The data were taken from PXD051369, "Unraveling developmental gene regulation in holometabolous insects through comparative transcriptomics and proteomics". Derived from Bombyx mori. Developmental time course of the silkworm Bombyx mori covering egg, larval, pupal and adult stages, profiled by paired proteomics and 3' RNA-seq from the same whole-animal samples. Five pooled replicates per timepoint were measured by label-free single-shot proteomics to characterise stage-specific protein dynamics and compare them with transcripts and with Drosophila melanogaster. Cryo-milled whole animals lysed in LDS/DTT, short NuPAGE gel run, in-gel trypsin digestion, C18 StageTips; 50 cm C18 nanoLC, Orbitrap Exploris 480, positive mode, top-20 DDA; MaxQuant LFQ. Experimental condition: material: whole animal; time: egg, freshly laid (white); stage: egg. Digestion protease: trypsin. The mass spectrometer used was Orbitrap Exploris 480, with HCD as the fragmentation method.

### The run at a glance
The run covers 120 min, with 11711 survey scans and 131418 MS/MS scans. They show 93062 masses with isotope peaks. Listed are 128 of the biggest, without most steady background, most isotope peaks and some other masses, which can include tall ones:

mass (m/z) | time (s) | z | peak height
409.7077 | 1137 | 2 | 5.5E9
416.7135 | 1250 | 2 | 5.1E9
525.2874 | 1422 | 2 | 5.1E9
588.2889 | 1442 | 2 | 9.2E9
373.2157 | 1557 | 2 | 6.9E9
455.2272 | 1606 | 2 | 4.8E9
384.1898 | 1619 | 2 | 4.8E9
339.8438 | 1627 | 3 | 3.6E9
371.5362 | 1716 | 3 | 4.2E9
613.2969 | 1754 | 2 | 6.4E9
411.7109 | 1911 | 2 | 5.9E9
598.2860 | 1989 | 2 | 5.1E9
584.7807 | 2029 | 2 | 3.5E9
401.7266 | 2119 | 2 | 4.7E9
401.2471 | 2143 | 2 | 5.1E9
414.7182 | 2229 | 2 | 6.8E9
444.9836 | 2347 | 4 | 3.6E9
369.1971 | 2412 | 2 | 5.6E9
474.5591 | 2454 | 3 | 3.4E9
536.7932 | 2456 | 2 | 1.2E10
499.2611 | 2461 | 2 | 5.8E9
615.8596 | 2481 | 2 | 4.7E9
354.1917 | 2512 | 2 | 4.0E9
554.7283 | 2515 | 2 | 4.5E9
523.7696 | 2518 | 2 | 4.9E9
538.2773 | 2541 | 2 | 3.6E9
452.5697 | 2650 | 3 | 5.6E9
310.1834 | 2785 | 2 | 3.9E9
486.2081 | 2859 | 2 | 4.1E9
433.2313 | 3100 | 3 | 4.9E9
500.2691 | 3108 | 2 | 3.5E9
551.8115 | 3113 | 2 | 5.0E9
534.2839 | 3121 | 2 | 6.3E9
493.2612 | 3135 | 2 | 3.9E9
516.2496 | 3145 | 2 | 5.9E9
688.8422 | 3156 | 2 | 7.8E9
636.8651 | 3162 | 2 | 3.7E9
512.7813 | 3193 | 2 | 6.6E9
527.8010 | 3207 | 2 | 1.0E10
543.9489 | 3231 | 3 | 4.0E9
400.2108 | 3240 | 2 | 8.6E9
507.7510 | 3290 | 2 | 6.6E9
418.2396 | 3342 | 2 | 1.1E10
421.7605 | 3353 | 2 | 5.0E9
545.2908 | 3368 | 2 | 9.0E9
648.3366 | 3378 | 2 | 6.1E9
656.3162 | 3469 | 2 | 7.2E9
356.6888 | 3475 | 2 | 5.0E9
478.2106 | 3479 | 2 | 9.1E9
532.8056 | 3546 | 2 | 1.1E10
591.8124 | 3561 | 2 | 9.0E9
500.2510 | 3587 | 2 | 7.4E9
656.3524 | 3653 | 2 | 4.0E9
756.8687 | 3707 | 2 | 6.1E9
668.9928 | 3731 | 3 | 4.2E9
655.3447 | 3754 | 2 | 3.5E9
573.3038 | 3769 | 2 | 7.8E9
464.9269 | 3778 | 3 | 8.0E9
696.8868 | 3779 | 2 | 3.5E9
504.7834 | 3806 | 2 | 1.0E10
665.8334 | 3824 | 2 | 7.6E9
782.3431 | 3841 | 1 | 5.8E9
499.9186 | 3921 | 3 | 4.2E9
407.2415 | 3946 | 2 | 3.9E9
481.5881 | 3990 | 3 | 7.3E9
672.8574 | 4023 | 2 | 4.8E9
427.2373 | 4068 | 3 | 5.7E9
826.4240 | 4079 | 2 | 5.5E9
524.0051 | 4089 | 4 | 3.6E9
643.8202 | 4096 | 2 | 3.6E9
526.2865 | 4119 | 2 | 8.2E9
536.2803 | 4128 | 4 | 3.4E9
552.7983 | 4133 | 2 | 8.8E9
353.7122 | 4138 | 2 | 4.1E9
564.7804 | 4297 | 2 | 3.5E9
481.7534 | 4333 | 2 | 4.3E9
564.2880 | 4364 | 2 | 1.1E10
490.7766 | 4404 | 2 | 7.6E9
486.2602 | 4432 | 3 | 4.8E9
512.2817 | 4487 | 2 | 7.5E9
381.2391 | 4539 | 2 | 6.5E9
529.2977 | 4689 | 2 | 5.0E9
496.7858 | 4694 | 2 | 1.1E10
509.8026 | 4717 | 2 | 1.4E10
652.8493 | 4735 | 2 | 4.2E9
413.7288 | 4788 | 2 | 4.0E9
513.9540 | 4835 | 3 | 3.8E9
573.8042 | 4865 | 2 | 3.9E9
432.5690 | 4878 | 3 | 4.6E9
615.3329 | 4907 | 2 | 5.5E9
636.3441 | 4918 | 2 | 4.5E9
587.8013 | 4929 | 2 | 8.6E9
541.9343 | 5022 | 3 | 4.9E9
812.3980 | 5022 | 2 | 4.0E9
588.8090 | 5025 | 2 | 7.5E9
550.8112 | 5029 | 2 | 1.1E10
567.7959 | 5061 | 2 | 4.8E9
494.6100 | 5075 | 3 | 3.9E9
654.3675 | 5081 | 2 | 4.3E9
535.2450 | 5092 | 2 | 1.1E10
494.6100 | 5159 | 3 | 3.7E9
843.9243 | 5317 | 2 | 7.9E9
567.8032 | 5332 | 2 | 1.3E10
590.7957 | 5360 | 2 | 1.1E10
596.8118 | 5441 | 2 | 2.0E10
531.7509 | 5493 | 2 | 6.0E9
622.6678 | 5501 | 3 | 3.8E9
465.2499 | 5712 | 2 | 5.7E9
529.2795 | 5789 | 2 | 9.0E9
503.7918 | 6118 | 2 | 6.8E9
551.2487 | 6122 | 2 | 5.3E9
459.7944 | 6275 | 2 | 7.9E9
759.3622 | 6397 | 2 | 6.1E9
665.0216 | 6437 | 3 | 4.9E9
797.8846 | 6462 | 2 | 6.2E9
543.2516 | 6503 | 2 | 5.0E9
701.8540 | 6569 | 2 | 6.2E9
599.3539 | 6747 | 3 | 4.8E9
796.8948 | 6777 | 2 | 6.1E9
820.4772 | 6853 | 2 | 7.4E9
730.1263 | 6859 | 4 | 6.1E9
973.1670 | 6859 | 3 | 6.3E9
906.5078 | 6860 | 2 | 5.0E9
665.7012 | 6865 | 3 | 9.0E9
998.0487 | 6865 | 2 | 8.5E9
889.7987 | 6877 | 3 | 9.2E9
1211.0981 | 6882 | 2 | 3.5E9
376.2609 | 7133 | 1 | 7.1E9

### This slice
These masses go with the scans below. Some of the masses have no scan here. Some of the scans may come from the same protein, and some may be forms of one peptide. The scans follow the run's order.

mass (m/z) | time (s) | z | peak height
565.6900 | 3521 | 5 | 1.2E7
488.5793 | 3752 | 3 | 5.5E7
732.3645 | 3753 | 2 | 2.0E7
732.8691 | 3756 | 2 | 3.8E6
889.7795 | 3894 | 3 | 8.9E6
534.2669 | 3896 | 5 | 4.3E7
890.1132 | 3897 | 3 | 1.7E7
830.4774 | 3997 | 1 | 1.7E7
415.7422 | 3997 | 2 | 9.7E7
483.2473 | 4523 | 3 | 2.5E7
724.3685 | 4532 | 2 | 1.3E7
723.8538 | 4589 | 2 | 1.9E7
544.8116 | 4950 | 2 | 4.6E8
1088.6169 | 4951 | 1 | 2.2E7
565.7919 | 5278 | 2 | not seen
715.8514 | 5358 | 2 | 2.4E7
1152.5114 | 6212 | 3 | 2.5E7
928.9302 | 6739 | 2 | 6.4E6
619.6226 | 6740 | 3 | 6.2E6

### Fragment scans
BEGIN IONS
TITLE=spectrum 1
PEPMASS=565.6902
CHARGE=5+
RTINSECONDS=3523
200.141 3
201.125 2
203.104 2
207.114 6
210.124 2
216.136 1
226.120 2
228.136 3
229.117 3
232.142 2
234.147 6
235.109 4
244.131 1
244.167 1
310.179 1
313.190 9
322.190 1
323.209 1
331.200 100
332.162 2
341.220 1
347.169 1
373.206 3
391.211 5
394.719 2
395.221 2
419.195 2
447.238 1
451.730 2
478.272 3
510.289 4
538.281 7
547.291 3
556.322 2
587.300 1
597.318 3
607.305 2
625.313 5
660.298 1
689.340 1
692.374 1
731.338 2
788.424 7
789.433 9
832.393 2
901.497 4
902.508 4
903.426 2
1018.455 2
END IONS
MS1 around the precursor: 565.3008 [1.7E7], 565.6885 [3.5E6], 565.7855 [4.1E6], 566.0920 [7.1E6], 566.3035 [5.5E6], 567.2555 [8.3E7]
ID: RFSFSPQEQNHQVTHVIVNQHYK isolated at M+1 [favoured]; else RFSFSPQEQN[Deamidated]HQVTHVIVNQHYK [outside chance]
Peak annotations, taking the likeliest candidate: 310.179 [y2], 447.238 [y3], 689.340 [y5], 901.497 [y7], 391.211 [b3], 538.281 [b4], 625.313 [b5], 607.305 [b5-H2O], 903.426 [b15-H2O^2], 510.289 [a4], 597.318 [a5]

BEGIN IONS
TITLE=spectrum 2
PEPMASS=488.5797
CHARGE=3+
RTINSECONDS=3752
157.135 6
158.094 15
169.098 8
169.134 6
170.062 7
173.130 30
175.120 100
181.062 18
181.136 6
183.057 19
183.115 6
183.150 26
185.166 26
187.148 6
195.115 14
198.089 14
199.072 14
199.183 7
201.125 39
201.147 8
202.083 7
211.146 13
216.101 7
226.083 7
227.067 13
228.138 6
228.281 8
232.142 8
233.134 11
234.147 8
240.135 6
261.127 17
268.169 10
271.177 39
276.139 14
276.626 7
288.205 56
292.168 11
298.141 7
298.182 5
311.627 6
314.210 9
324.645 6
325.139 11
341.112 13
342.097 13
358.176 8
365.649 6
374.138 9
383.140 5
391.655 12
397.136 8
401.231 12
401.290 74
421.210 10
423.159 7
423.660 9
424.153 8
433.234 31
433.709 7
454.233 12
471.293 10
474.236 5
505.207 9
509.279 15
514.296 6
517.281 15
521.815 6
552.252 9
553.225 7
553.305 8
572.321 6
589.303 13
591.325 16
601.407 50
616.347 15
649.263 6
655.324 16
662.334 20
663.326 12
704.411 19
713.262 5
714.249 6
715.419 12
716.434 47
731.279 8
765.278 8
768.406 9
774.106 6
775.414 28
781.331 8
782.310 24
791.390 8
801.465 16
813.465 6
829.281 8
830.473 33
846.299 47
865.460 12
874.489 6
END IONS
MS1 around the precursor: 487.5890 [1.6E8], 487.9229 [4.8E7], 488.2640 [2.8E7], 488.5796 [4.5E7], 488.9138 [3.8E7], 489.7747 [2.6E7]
ID: QDDM[Oxidation]KNDLSLLR [secure]
Peak annotations: 175.120 [y1], 288.205 [y2], 401.290 [y3], 201.147 [y3^2], 601.407 [y5], 716.434 [y6], 830.473 [y7], 553.305 [y9^2], 158.094 [y1-NH3], 271.177 [y2-NH3], 471.293 [y4-NH3], 226.083 [b2-H2O], 227.067 [b2-NH3], 341.112 [b3-H2O], 342.097 [b3-NH3], 365.649 [b6-H2O^2], 846.299 [b7-NH3], 423.159 [b7-H2O^2], 216.101 [a2], 314.210 [internal LSL], 358.176 [internal KND], 505.207 [internal DM[Oxidation]KN]

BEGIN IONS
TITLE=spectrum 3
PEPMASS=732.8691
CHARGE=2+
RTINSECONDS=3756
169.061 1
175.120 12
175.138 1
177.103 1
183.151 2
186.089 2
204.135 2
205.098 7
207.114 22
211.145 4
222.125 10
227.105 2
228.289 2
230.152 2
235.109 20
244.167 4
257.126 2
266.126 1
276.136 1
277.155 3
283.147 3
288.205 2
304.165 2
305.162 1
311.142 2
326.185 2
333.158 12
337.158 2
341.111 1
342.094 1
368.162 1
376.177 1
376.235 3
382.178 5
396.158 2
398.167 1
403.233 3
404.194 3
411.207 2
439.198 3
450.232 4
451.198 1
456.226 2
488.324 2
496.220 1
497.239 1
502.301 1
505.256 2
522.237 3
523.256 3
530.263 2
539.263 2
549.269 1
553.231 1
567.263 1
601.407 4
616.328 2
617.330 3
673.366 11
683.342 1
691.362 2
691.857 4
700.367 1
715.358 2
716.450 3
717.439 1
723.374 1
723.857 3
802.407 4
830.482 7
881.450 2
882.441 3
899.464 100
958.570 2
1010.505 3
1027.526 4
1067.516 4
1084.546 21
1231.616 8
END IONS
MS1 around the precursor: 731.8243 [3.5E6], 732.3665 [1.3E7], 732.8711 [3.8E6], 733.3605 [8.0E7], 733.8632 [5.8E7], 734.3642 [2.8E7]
ID: QDDM[Oxidation]KNDLSLLR isolated at M+1 [favoured]
Peak annotations: 175.120 [y1], 288.205 [y2], 488.324 [y4], 601.407 [y5], 830.482 [y7], 958.570 [y8], 341.111 [b3-H2O], 342.094 [b3-NH3], 700.367 [precursor-CH4SO^2], 723.857 [precursor-NH3^2]

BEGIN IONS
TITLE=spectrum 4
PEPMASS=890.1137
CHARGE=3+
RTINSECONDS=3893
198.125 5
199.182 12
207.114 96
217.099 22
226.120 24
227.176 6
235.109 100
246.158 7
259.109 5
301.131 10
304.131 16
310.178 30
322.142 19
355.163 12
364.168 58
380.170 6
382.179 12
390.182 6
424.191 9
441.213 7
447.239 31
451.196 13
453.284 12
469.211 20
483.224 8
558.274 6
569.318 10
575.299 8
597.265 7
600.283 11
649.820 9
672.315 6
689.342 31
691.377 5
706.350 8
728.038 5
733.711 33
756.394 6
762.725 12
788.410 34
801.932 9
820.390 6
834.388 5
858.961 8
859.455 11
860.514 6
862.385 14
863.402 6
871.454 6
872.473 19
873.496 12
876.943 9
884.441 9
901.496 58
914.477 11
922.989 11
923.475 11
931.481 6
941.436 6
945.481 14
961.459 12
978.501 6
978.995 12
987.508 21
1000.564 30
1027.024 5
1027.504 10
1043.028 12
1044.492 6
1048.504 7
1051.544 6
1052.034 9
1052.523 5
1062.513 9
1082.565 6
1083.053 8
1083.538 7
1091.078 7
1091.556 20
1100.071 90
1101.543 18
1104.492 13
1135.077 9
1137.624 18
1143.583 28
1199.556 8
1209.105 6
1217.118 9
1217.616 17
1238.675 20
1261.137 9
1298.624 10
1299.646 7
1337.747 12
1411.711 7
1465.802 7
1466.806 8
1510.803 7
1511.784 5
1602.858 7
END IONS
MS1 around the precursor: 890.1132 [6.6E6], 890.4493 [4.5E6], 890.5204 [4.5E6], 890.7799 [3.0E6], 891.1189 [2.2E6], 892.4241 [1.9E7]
ID: FSFSPQEQNHQVTHVIVNQHYK isolated at M+1 [secure]
Peak annotations: 310.178 [y2], 447.239 [y3], 575.299 [y4], 689.342 [y5], 788.410 [y6], 901.496 [y7], 1000.564 [y8], 1137.624 [y9], 569.318 [y9^2], 1238.675 [y10], 1337.747 [y11], 1465.802 [y12], 1602.858 [y13], 801.932 [y13^2], 858.961 [y14^2], 922.989 [y15^2], 987.508 [y16^2], 1051.544 [y17^2], 1100.071 [y18^2], 1143.583 [y19^2], 762.725 [y19^3], 1217.118 [y20^2], 235.109 [b2], 382.179 [b3], 469.211 [b4], 834.388 [b14^2], 558.274 [y4-NH3], 672.315 [y5-NH3], 914.477 [y15-NH3^2], 978.501 [y16-H2O^2], 978.995 [y16-NH3^2], 1043.028 [y17-NH3^2], 1091.556 [y18-NH3^2], 1135.077 [y19-NH3^2], 217.099 [b2-H2O], 364.168 [b3-H2O], 451.196 [b4-H2O], 207.114 [a2], 441.213 [a4], 198.125 [internal PQ-CO], 226.120 [internal PQ], 301.131 [internal HY], 304.131 [internal SFS-H2O], 322.142 [internal SFS], 355.163 [internal PQE], 380.170 [internal QNH], 483.224 [internal PQEQ], 597.265 [internal PQEQN], 859.455 [y14^2 iso1], 1217.616 [y20^2 iso1], 1466.806 [y12 iso1]

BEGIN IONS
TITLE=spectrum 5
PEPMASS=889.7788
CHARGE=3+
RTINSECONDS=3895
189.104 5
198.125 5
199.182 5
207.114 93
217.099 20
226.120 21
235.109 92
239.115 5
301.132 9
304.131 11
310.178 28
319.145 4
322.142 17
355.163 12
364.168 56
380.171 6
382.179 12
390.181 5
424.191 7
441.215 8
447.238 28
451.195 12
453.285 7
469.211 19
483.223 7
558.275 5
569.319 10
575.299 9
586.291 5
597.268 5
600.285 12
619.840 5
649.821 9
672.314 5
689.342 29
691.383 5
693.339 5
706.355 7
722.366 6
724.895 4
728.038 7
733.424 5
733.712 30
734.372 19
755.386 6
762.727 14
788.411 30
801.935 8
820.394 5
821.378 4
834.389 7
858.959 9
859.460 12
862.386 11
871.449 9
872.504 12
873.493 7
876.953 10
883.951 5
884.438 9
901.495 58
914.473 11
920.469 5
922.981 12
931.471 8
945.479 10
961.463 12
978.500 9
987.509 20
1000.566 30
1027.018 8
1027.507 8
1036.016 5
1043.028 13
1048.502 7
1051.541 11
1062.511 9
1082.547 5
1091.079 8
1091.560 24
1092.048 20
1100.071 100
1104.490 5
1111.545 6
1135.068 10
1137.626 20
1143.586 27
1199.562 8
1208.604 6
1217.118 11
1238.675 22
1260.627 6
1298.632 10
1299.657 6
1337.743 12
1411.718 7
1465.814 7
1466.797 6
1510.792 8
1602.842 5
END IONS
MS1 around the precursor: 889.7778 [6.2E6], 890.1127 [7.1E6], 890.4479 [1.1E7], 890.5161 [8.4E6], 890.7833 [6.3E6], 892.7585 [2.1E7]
ID: FSFSPQEQNHQVTHVIVNQHYK [secure]
Peak annotations: 310.178 [y2], 447.238 [y3], 575.299 [y4], 689.342 [y5], 788.411 [y6], 901.495 [y7], 1000.566 [y8], 1137.626 [y9], 569.319 [y9^2], 1238.675 [y10], 619.840 [y10^2], 1337.743 [y11], 1465.814 [y12], 801.935 [y13^2], 858.959 [y14^2], 922.981 [y15^2], 987.509 [y16^2], 1051.541 [y17^2], 1100.071 [y18^2], 1143.586 [y19^2], 762.727 [y19^3], 1217.118 [y20^2], 1260.627 [y21^2], 235.109 [b2], 382.179 [b3], 469.211 [b4], 834.389 [b14^2], 558.275 [y4-NH3], 672.314 [y5-NH3], 724.895 [y12-NH3^2], 914.473 [y15-NH3^2], 978.500 [y16-H2O^2], 1043.028 [y17-NH3^2], 1091.560 [y18-NH3^2], 1135.068 [y19-NH3^2], 1208.604 [y20-NH3^2], 217.099 [b2-H2O], 364.168 [b3-H2O], 207.114 [a2], 441.215 [a4], 198.125 [internal PQ-CO], 226.120 [internal PQ], 239.115 [internal TH], 301.132 [internal HY], 304.131 [internal SFS-H2O], 322.142 [internal SFS], 355.163 [internal PQE], 380.171 [internal QNH], 483.223 [internal PQEQ], 597.268 [internal PQEQN], 859.460 [y14^2 iso1]

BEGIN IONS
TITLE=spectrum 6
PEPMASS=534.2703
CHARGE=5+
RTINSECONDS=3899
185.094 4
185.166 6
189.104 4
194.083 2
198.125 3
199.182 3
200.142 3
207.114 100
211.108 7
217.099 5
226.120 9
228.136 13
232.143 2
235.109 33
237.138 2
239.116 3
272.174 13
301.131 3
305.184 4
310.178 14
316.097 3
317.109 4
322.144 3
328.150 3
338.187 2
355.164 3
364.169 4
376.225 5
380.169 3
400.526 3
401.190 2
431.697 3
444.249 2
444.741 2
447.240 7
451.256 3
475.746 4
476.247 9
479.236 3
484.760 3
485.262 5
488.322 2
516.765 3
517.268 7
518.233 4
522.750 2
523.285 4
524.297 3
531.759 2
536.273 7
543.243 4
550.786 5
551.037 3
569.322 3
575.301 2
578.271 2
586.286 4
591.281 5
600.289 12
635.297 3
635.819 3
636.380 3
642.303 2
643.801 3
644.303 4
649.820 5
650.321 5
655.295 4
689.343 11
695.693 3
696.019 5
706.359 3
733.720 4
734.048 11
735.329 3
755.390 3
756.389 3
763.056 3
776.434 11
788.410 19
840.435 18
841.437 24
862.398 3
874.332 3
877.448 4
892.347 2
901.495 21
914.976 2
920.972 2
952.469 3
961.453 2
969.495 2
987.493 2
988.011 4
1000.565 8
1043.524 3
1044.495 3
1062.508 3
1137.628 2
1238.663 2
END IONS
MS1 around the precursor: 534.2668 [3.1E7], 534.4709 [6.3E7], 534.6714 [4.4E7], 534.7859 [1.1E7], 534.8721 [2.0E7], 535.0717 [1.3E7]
Same neutral mass as scan 5, in a different charge state and at about the same time. The peaks in common include that scan's y4, y5, y6, y7, y8, y9, y9^2 and y10.
ID: FSFSPQEQNHQVTHVIVNQHYK [secure]
Peak annotations: 310.178 [y2], 447.240 [y3], 575.301 [y4], 689.343 [y5], 788.410 [y6], 901.495 [y7], 451.256 [y7^2], 1000.565 [y8], 1137.628 [y9], 569.322 [y9^2], 1238.663 [y10], 733.720 [y18^3], 235.109 [b2], 217.099 [b2-H2O], 364.169 [b3-H2O], 207.114 [a2], 322.144 [internal SFS], 338.187 [internal VTH], 355.164 [internal PQE], 380.169 [internal QNH]
Likely co-fragmented peptide: VQGM[Oxidation]LFAGTK/2 at m/z 534.28, with 228.136 [b2], 305.184 [y3], 376.225 [y4], 636.380 [y6], 840.435 [y8]

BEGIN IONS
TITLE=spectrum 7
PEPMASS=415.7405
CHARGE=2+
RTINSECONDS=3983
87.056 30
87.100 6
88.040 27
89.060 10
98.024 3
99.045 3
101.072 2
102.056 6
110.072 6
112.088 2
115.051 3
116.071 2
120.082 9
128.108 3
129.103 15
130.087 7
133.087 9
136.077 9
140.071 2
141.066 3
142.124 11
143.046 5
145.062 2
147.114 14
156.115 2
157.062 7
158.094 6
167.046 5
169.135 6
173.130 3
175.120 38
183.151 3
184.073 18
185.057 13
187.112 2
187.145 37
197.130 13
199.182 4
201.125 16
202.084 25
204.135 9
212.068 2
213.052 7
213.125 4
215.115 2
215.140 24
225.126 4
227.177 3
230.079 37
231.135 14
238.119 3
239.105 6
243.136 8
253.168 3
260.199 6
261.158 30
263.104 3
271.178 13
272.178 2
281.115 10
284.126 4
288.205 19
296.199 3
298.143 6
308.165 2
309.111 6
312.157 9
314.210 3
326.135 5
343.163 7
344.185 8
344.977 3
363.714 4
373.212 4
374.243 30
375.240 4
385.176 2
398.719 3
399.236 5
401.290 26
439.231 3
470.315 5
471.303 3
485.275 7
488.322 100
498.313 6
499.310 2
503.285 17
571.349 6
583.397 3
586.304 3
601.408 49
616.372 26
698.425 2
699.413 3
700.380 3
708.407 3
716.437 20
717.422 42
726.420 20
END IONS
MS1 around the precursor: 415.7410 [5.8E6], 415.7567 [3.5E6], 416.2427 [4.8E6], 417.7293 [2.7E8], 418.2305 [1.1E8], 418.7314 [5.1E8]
Compared with scan 2, the neutral mass is about 633.25 Da lighter. The peaks in common include scan 2's y1, y2, y3, y5 and y6.
ID: NDLSLLR [probable]
Peak annotations: 175.120 [y1], 288.205 [y2], 401.290 [y3], 488.322 [y4], 601.408 [y5], 716.437 [y6], 230.079 [b2], 343.163 [b3], 158.094 [y1-NH3], 271.178 [y2-NH3], 470.315 [y4-H2O], 583.397 [y5-H2O], 698.425 [y6-H2O], 699.413 [y6-NH3], 212.068 [b2-H2O], 213.052 [b2-NH3], 326.135 [b3-NH3], 87.056 [a1], 202.084 [a2], 296.199 [internal LSL-H2O], 314.210 [internal LSL], 88.040 [Imm-D], 112.088 [Imm-R-NH3]

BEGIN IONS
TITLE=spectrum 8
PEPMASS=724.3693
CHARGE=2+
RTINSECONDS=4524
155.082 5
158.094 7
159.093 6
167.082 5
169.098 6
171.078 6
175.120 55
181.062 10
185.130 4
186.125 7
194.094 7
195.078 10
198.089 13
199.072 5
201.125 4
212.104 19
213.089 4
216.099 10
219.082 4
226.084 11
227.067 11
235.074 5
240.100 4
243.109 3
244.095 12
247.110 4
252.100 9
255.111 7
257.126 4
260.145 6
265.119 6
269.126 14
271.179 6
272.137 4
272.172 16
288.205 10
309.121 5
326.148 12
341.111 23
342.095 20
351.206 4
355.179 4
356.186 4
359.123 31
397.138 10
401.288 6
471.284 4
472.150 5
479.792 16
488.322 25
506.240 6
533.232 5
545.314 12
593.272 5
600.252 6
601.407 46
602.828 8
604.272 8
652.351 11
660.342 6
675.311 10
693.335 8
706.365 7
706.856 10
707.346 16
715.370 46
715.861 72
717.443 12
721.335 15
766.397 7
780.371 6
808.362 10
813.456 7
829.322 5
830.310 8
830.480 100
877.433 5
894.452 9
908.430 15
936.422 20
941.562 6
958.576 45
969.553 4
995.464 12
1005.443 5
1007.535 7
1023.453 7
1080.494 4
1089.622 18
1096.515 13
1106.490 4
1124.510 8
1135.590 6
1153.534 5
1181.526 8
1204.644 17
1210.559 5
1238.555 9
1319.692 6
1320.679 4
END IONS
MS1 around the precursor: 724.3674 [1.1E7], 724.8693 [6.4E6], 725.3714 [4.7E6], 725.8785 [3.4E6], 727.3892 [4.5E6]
Relative to scan 2, this peptide measures about 15.99 Da lighter. The peaks in common include scan 2's y1, y2, y3, y5 and y7. Moved by the same mass, divided by the ion's charge: that scan's y9^2 to 545.314.
ID: QDDMKNDLSLLR [secure]
Peak annotations: 175.120 [y1], 288.205 [y2], 401.288 [y3], 488.322 [y4], 601.407 [y5], 830.480 [y7], 958.576 [y8], 479.792 [y8^2], 1089.622 [y9], 545.314 [y9^2], 1204.644 [y10], 602.828 [y10^2], 660.342 [y11^2], 244.095 [b2], 359.123 [b3], 158.094 [y1-NH3], 271.179 [y2-NH3], 813.456 [y7-NH3], 226.084 [b2-H2O], 227.067 [b2-NH3], 341.111 [b3-H2O], 342.095 [b3-NH3], 472.150 [b4-H2O], 600.252 [b5-H2O], 829.322 [b7-H2O], 830.310 [b7-NH3], 216.099 [a2], 715.370 [precursor-H2O^2], 715.861 [precursor-NH3^2], 201.125 [internal LS], 260.145 [internal MK]

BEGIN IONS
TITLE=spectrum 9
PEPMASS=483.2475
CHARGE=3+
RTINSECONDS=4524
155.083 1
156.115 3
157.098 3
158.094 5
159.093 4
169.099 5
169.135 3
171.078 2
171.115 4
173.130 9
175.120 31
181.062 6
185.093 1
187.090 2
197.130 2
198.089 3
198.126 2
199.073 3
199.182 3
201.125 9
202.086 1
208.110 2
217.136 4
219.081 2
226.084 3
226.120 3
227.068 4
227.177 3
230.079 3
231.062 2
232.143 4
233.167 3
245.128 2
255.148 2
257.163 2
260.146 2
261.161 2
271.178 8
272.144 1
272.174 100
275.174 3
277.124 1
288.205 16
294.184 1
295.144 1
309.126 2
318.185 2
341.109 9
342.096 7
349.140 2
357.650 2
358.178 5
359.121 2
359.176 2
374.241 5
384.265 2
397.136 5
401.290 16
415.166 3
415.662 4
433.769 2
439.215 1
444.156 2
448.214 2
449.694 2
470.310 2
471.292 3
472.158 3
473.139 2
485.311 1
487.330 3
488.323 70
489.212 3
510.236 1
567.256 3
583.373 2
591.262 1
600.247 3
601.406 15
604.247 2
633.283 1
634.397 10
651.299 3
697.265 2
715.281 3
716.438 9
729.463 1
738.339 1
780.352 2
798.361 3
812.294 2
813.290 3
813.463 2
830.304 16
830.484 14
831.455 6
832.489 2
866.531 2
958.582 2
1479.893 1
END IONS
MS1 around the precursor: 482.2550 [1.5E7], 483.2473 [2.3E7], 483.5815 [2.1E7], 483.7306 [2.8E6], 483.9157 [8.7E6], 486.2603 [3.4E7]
Same neutral mass as scan 8, in a different charge state and at about the same time. Shared peaks include scan 8's b3, y1, y2, y3, y4, y5, y7 and y8.
ID: QDDMKNDLSLLR [secure]
Peak annotations: 175.120 [y1], 288.205 [y2], 401.290 [y3], 488.323 [y4], 601.406 [y5], 716.438 [y6], 830.484 [y7], 958.582 [y8], 359.121 [b3], 158.094 [y1-NH3], 271.178 [y2-NH3], 384.265 [y3-NH3], 470.310 [y4-H2O], 471.292 [y4-NH3], 813.463 [y7-NH3], 226.084 [b2-H2O], 227.068 [b2-NH3], 341.109 [b3-H2O], 342.096 [b3-NH3], 472.158 [b4-H2O], 473.139 [b4-NH3], 600.247 [b5-H2O], 715.281 [b6-NH3], 357.650 [b6-H2O^2], 830.304 [b7-NH3], 415.166 [b7-H2O^2], 415.662 [b7-NH3^2], 173.130 [internal LS-CO], 199.182 [internal LL-CO], 201.125 [internal LS], 202.086 [internal ND-CO], 227.177 [internal LL], 230.079 [internal ND], 231.062 [internal DD], 260.146 [internal MK]

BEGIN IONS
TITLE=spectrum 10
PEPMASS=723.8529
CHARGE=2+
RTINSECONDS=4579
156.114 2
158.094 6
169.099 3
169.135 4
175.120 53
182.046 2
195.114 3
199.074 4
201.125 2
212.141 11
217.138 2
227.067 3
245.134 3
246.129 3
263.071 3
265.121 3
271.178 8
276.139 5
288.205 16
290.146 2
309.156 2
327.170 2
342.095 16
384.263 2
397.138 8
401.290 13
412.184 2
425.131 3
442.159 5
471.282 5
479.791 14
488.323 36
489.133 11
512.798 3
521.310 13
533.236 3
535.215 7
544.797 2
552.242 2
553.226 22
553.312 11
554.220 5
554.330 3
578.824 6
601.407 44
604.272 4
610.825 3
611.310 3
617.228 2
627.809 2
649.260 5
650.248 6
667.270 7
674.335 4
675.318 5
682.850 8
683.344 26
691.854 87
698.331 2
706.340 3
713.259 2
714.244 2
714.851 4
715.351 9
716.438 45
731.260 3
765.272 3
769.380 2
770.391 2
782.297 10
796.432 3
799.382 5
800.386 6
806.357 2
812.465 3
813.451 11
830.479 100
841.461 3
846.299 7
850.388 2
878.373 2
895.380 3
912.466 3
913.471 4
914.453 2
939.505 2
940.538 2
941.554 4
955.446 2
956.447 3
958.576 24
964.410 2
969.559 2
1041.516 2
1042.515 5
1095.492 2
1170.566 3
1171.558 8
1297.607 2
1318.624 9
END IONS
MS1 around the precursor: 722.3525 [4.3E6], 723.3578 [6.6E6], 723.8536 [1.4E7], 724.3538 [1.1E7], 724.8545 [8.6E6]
Against scan 2, this peptide measures about 17.03 Da lighter. The peaks in common include scan 2's y1, y2, y3, y5, y6, y7 and y9^2.
ID: [Gln->pyro-Glu]-QDDM[Oxidation]KNDLSLLR [secure]
Peak annotations: 175.120 [y1], 288.205 [y2], 401.290 [y3], 488.323 [y4], 601.407 [y5], 716.438 [y6], 830.479 [y7], 958.576 [y8], 479.791 [y8^2], 553.312 [y9^2], 610.825 [y10^2], 227.067 [b2], 342.095 [b3], 489.133 [b4], 617.228 [b5], 846.299 [b7], 158.094 [y1-NH3], 271.178 [y2-NH3], 384.263 [y3-NH3], 812.465 [y7-H2O], 813.451 [y7-NH3], 941.554 [y8-NH3], 471.282 [y8-NH3^2], 521.310 [y9-CH4SO^2], 544.797 [y9-NH3^2], 578.824 [y10-CH4SO^2], 425.131 [b4-CH4SO], 553.226 [b5-CH4SO], 667.270 [b6-CH4SO], 713.259 [b6-H2O], 714.244 [b6-NH3], 782.297 [b7-CH4SO], 895.380 [b8-CH4SO], 199.074 [a2], 691.854 [precursor-CH4SO^2], 714.851 [precursor-H2O^2], 201.125 [internal LS], 263.071 [internal DM[Oxidation]], 276.139 [internal M[Oxidation]K]

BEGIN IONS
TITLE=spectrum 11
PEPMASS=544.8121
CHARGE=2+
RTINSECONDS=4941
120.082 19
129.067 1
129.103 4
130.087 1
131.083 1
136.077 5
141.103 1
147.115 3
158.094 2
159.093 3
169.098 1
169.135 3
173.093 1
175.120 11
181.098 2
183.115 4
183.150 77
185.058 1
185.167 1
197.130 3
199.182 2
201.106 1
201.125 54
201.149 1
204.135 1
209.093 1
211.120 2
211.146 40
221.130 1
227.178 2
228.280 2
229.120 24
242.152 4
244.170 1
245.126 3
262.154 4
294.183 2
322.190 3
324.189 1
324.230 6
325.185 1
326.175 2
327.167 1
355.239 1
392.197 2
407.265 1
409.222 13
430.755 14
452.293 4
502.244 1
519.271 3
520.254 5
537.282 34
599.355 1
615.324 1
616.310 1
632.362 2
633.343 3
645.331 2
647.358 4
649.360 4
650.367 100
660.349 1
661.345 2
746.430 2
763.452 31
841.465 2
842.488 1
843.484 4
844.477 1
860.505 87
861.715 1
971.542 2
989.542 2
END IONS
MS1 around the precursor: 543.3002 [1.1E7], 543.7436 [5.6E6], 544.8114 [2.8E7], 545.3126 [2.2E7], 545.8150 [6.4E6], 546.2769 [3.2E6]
ID: VEPIIQFSR [secure]
Peak annotations: 175.120 [y1], 262.154 [y2], 409.222 [y3], 537.282 [y4], 650.367 [y5], 763.452 [y6], 860.505 [y7], 430.755 [y7^2], 989.542 [y8], 229.120 [b2], 326.175 [b3], 158.094 [y1-NH3], 245.126 [y2-NH3], 392.197 [y3-NH3], 519.271 [y4-H2O], 520.254 [y4-NH3], 632.362 [y5-H2O], 633.343 [y5-NH3], 746.430 [y6-NH3], 842.488 [y7-H2O], 843.484 [y7-NH3], 971.542 [y8-H2O], 201.125 [a2], 183.150 [internal PI-CO], 199.182 [internal II-CO], 211.146 [internal PI], 227.178 [internal II], 242.152 [internal IQ], 324.230 [internal PII], 355.239 [internal IIQ], 452.293 [internal PIIQ], 599.355 [internal PIIQF], 120.082 [Imm-F]

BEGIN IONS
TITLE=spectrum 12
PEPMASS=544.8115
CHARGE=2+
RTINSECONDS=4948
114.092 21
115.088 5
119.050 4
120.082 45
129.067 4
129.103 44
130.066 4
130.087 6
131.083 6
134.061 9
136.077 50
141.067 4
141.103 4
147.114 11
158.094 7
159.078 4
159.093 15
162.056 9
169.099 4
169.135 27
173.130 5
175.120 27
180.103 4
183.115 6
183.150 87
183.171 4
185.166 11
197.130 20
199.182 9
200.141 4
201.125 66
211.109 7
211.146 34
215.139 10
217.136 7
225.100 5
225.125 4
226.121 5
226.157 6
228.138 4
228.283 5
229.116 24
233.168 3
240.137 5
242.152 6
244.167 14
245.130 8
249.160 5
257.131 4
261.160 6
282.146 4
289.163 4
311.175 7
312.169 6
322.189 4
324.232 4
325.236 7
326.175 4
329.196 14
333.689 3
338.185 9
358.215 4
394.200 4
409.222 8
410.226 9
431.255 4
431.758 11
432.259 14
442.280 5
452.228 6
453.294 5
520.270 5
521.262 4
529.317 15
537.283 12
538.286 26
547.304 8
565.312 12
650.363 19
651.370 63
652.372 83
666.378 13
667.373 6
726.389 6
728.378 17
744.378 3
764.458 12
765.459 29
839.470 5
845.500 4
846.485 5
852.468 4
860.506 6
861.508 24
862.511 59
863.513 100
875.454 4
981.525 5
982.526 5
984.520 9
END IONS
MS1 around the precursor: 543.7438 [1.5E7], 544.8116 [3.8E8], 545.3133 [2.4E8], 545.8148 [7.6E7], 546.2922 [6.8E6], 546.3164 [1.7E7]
The same precursor as scan 11 and at about the same time. The peaks in common include that scan's b2, b3, y1, y3, y4, y5 and y7.
ID: VEPIIQFSR [secure]
Peak annotations: 175.120 [y1], 409.222 [y3], 537.283 [y4], 650.363 [y5], 860.506 [y7], 229.116 [b2], 326.175 [b3], 158.094 [y1-NH3], 245.130 [y2-NH3], 211.109 [b2-H2O], 201.125 [a2], 120.082 [Imm-F]

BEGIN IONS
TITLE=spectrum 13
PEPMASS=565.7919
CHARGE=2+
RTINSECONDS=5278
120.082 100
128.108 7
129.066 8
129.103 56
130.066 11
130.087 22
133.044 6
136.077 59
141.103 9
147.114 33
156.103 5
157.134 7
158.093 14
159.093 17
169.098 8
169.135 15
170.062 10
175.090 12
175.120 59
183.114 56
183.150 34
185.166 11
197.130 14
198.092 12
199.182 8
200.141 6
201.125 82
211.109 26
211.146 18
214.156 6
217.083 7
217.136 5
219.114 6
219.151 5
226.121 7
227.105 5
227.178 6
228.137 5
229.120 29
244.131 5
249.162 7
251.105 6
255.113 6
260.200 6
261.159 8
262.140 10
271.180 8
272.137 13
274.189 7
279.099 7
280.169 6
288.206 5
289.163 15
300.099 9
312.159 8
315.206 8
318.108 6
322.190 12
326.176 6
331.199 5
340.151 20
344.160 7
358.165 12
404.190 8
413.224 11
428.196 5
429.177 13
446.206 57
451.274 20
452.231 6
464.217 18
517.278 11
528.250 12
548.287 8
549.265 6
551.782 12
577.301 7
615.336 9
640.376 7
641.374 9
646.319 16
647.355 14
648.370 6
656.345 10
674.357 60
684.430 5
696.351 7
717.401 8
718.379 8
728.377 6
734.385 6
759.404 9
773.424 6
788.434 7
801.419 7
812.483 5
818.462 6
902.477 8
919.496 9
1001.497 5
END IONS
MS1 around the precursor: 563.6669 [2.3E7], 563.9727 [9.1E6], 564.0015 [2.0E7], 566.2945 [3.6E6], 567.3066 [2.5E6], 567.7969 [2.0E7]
ID: EVEVPIW[Oxidation]DK [probable]
Peak annotations: 147.114 [y1], 262.140 [y2], 464.217 [y3], 577.301 [y4], 674.357 [y5], 773.424 [y6], 902.477 [y7], 229.120 [b2], 358.165 [b3], 129.103 [y1-H2O], 130.087 [y1-NH3], 244.131 [y2-H2O], 446.206 [y3-H2O], 656.345 [y5-H2O], 211.109 [b2-H2O], 340.151 [b3-H2O], 201.125 [a2], 413.224 [internal PIW[Oxidation]], 528.250 [internal PIW[Oxidation]D], 159.093 [Imm-W]

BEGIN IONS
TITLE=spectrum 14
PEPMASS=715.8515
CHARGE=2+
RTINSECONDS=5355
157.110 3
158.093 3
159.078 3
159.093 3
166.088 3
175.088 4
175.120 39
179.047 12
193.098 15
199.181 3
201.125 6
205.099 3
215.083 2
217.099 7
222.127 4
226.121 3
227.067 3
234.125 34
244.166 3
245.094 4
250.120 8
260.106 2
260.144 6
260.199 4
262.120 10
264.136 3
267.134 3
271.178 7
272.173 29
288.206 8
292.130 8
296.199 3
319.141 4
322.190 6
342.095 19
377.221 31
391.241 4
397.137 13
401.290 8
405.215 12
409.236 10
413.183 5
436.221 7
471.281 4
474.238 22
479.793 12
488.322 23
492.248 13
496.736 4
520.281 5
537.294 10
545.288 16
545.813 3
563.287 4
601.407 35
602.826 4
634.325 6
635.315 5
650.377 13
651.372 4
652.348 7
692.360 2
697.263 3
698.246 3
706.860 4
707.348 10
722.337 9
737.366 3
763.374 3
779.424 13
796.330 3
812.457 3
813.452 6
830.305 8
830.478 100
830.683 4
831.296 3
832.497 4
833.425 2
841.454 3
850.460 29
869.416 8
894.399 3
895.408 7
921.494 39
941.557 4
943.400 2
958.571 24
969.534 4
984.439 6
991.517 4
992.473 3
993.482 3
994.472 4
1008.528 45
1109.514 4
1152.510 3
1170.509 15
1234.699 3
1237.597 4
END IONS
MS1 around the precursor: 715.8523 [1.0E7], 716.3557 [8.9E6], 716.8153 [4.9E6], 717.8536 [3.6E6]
Compared with scan 10, the neutral mass is about 16.00 Da lighter. The peaks in common include scan 10's y1, y2, y3, y4, y5, y7, y8 and y8^2. Shifted by that mass, divided by the ion's charge: scan 10's b7 to 830.305, y10^2 to 602.826.
ID: [Gln->pyro-Glu]-QDDMKNDLSLLR [secure]
Peak annotations: 175.120 [y1], 288.206 [y2], 401.290 [y3], 488.322 [y4], 601.407 [y5], 830.478 [y7], 958.571 [y8], 479.793 [y8^2], 602.826 [y10^2], 227.067 [b2], 342.095 [b3], 830.305 [b7], 943.400 [b8], 157.110 [y1-H2O], 158.093 [y1-NH3], 271.178 [y2-NH3], 813.452 [y7-NH3], 941.557 [y8-NH3], 471.281 [y8-NH3^2], 697.263 [b6-H2O], 698.246 [b6-NH3], 706.860 [precursor-H2O^2], 707.348 [precursor-NH3^2]
Likely co-fragmented peptide: NFGEDFSDEMLK/2 at m/z 716.31, with 260.199 [y2], 262.120 [b2], 319.141 [b3], 391.241 [y3], 520.281 [y4], 635.315 [y5], 869.416 [y7], 984.439 [y8], 1170.509 [y10]

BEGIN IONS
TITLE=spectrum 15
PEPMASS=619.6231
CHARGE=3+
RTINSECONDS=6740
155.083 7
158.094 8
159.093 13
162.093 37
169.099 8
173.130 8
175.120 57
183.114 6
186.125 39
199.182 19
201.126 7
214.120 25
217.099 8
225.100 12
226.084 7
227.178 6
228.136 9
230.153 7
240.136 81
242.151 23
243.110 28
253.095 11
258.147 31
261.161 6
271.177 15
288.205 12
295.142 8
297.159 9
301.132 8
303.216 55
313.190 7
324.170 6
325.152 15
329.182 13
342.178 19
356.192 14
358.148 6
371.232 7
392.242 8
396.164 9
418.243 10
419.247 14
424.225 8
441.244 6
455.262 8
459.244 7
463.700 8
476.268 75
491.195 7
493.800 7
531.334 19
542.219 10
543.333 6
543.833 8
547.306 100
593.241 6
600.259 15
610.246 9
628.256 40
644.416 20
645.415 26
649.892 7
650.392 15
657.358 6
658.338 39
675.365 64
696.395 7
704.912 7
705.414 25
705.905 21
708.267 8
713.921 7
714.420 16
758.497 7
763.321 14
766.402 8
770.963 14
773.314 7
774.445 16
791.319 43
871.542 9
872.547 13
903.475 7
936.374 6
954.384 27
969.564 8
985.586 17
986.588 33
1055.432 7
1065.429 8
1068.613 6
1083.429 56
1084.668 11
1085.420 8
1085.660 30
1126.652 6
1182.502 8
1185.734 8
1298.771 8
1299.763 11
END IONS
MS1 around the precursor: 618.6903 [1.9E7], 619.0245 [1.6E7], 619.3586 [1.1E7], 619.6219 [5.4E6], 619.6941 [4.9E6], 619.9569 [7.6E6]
ID: [Acetyl]-FWDHYYEVQAGMLR [favoured]
Peak annotations: 175.120 [y1], 288.205 [y2], 419.247 [y3], 476.268 [y4], 547.306 [y5], 675.365 [y6], 903.475 [y8], 491.195 [b3], 628.256 [b4], 791.319 [b5], 396.164 [b5^2], 954.384 [b6], 1083.429 [b7], 542.219 [b7^2], 1182.502 [b8], 158.094 [y1-NH3], 271.177 [y2-NH3], 459.244 [y4-NH3], 658.338 [y6-NH3], 610.246 [b4-H2O], 773.314 [b5-H2O], 936.374 [b6-H2O], 162.093 [a1], 600.259 [a4], 763.321 [a5], 1055.432 [a7], 356.192 [internal VQAG], 593.241 [internal HYYE], 159.093 [Imm-W]

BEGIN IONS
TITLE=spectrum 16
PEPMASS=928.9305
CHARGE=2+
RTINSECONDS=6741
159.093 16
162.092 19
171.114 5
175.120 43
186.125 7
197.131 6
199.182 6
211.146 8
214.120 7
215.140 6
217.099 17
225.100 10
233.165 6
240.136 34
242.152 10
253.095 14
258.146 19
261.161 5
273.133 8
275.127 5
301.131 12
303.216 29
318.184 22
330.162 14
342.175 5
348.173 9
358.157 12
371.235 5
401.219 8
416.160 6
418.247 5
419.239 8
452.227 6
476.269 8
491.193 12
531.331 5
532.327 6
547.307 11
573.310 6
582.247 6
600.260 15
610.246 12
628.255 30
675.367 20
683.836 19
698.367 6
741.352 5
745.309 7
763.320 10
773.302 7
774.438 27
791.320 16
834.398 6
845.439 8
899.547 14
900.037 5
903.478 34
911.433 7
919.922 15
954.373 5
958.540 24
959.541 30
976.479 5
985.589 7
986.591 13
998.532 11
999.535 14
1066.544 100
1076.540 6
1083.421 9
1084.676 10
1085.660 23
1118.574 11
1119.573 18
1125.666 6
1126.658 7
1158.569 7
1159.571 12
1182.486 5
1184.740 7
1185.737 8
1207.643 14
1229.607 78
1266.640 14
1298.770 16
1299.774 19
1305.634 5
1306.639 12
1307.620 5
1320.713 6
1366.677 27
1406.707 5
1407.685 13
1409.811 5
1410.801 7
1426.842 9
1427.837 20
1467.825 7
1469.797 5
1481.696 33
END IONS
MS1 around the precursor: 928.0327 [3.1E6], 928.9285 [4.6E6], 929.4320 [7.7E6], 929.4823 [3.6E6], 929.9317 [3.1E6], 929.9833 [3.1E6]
ID: [Acetyl]-FWDHYYEVQAGMLR [probable]
Peak annotations: 175.120 [y1], 476.269 [y4], 547.307 [y5], 675.367 [y6], 774.438 [y7], 903.478 [y8], 1066.544 [y9], 1229.607 [y10], 1366.677 [y11], 683.836 [y11^2], 1481.696 [y12], 741.352 [y12^2], 834.398 [y13^2], 491.193 [b3], 628.255 [b4], 791.320 [b5], 954.373 [b6], 1083.421 [b7], 1182.486 [b8], 358.157 [b2-H2O], 610.246 [b4-H2O], 773.302 [b5-H2O], 162.092 [a1], 348.173 [a2], 600.260 [a4], 763.320 [a5], 919.922 [precursor-H2O^2], 225.100 [internal DH-CO], 253.095 [internal DH], 301.131 [internal HY], 416.160 [internal DHY], 159.093 [Imm-W]

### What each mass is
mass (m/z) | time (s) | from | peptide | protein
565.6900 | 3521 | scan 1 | RFSFSPQEQNHQVTHVIVNQHYK isolated at M+1 (uncertain) | Serine protease nudel (A0A8R2C6P3)
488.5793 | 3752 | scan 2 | QDDM[Oxidation]KNDLSLLR | Serine protease nudel (A0A8R2C6P3)
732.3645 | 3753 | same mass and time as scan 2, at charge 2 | QDDM[Oxidation]KNDLSLLR | Serine protease nudel (A0A8R2C6P3)
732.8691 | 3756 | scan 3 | QDDM[Oxidation]KNDLSLLR isolated at M+1 (uncertain) | Serine protease nudel (A0A8R2C6P3), if the peptide is right
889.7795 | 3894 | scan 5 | FSFSPQEQNHQVTHVIVNQHYK | Serine protease nudel (A0A8R2C6P3)
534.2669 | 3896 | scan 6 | FSFSPQEQNHQVTHVIVNQHYK | Serine protease nudel (A0A8R2C6P3)
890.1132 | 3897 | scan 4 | FSFSPQEQNHQVTHVIVNQHYK isolated at M+1 | Serine protease nudel (A0A8R2C6P3)
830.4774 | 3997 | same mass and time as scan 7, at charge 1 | NDLSLLR | Serine protease nudel (A0A8R2C6P3)
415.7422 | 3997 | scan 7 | NDLSLLR | Serine protease nudel (A0A8R2C6P3)
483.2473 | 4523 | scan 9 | QDDMKNDLSLLR | Serine protease nudel (A0A8R2C6P3)
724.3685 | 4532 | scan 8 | QDDMKNDLSLLR | Serine protease nudel (A0A8R2C6P3)
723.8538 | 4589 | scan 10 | [Gln->pyro-Glu]-QDDM[Oxidation]KNDLSLLR | Serine protease nudel (A0A8R2C6P3)
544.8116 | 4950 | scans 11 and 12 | VEPIIQFSR | Serine protease nudel (A0A8R2C6P3)
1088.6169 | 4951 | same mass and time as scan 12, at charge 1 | VEPIIQFSR | Serine protease nudel (A0A8R2C6P3)
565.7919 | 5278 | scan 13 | EVEVPIW[Oxidation]DK | Serine protease nudel (A0A8R2C6P3)
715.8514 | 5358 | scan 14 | [Gln->pyro-Glu]-QDDMKNDLSLLR | Serine protease nudel (A0A8R2C6P3)
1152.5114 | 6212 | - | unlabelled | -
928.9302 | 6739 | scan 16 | [Acetyl]-FWDHYYEVQAGMLR | Serine protease nudel (A0A8R2C6P3)
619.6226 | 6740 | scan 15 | [Acetyl]-FWDHYYEVQAGMLR (uncertain) | Serine protease nudel (A0A8R2C6P3), if the peptide is right

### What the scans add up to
- Scans 1, 2, 4, 5, 6, 7, 8, 9, 10, 11, 12, 13, 14 and 16: 7 peptides of Serine protease nudel (692672, A0A8R2C6P3). These scans cover residues 680-737 and 784-792 of its 2014 residues. Scans 3 and 15 may belong here too.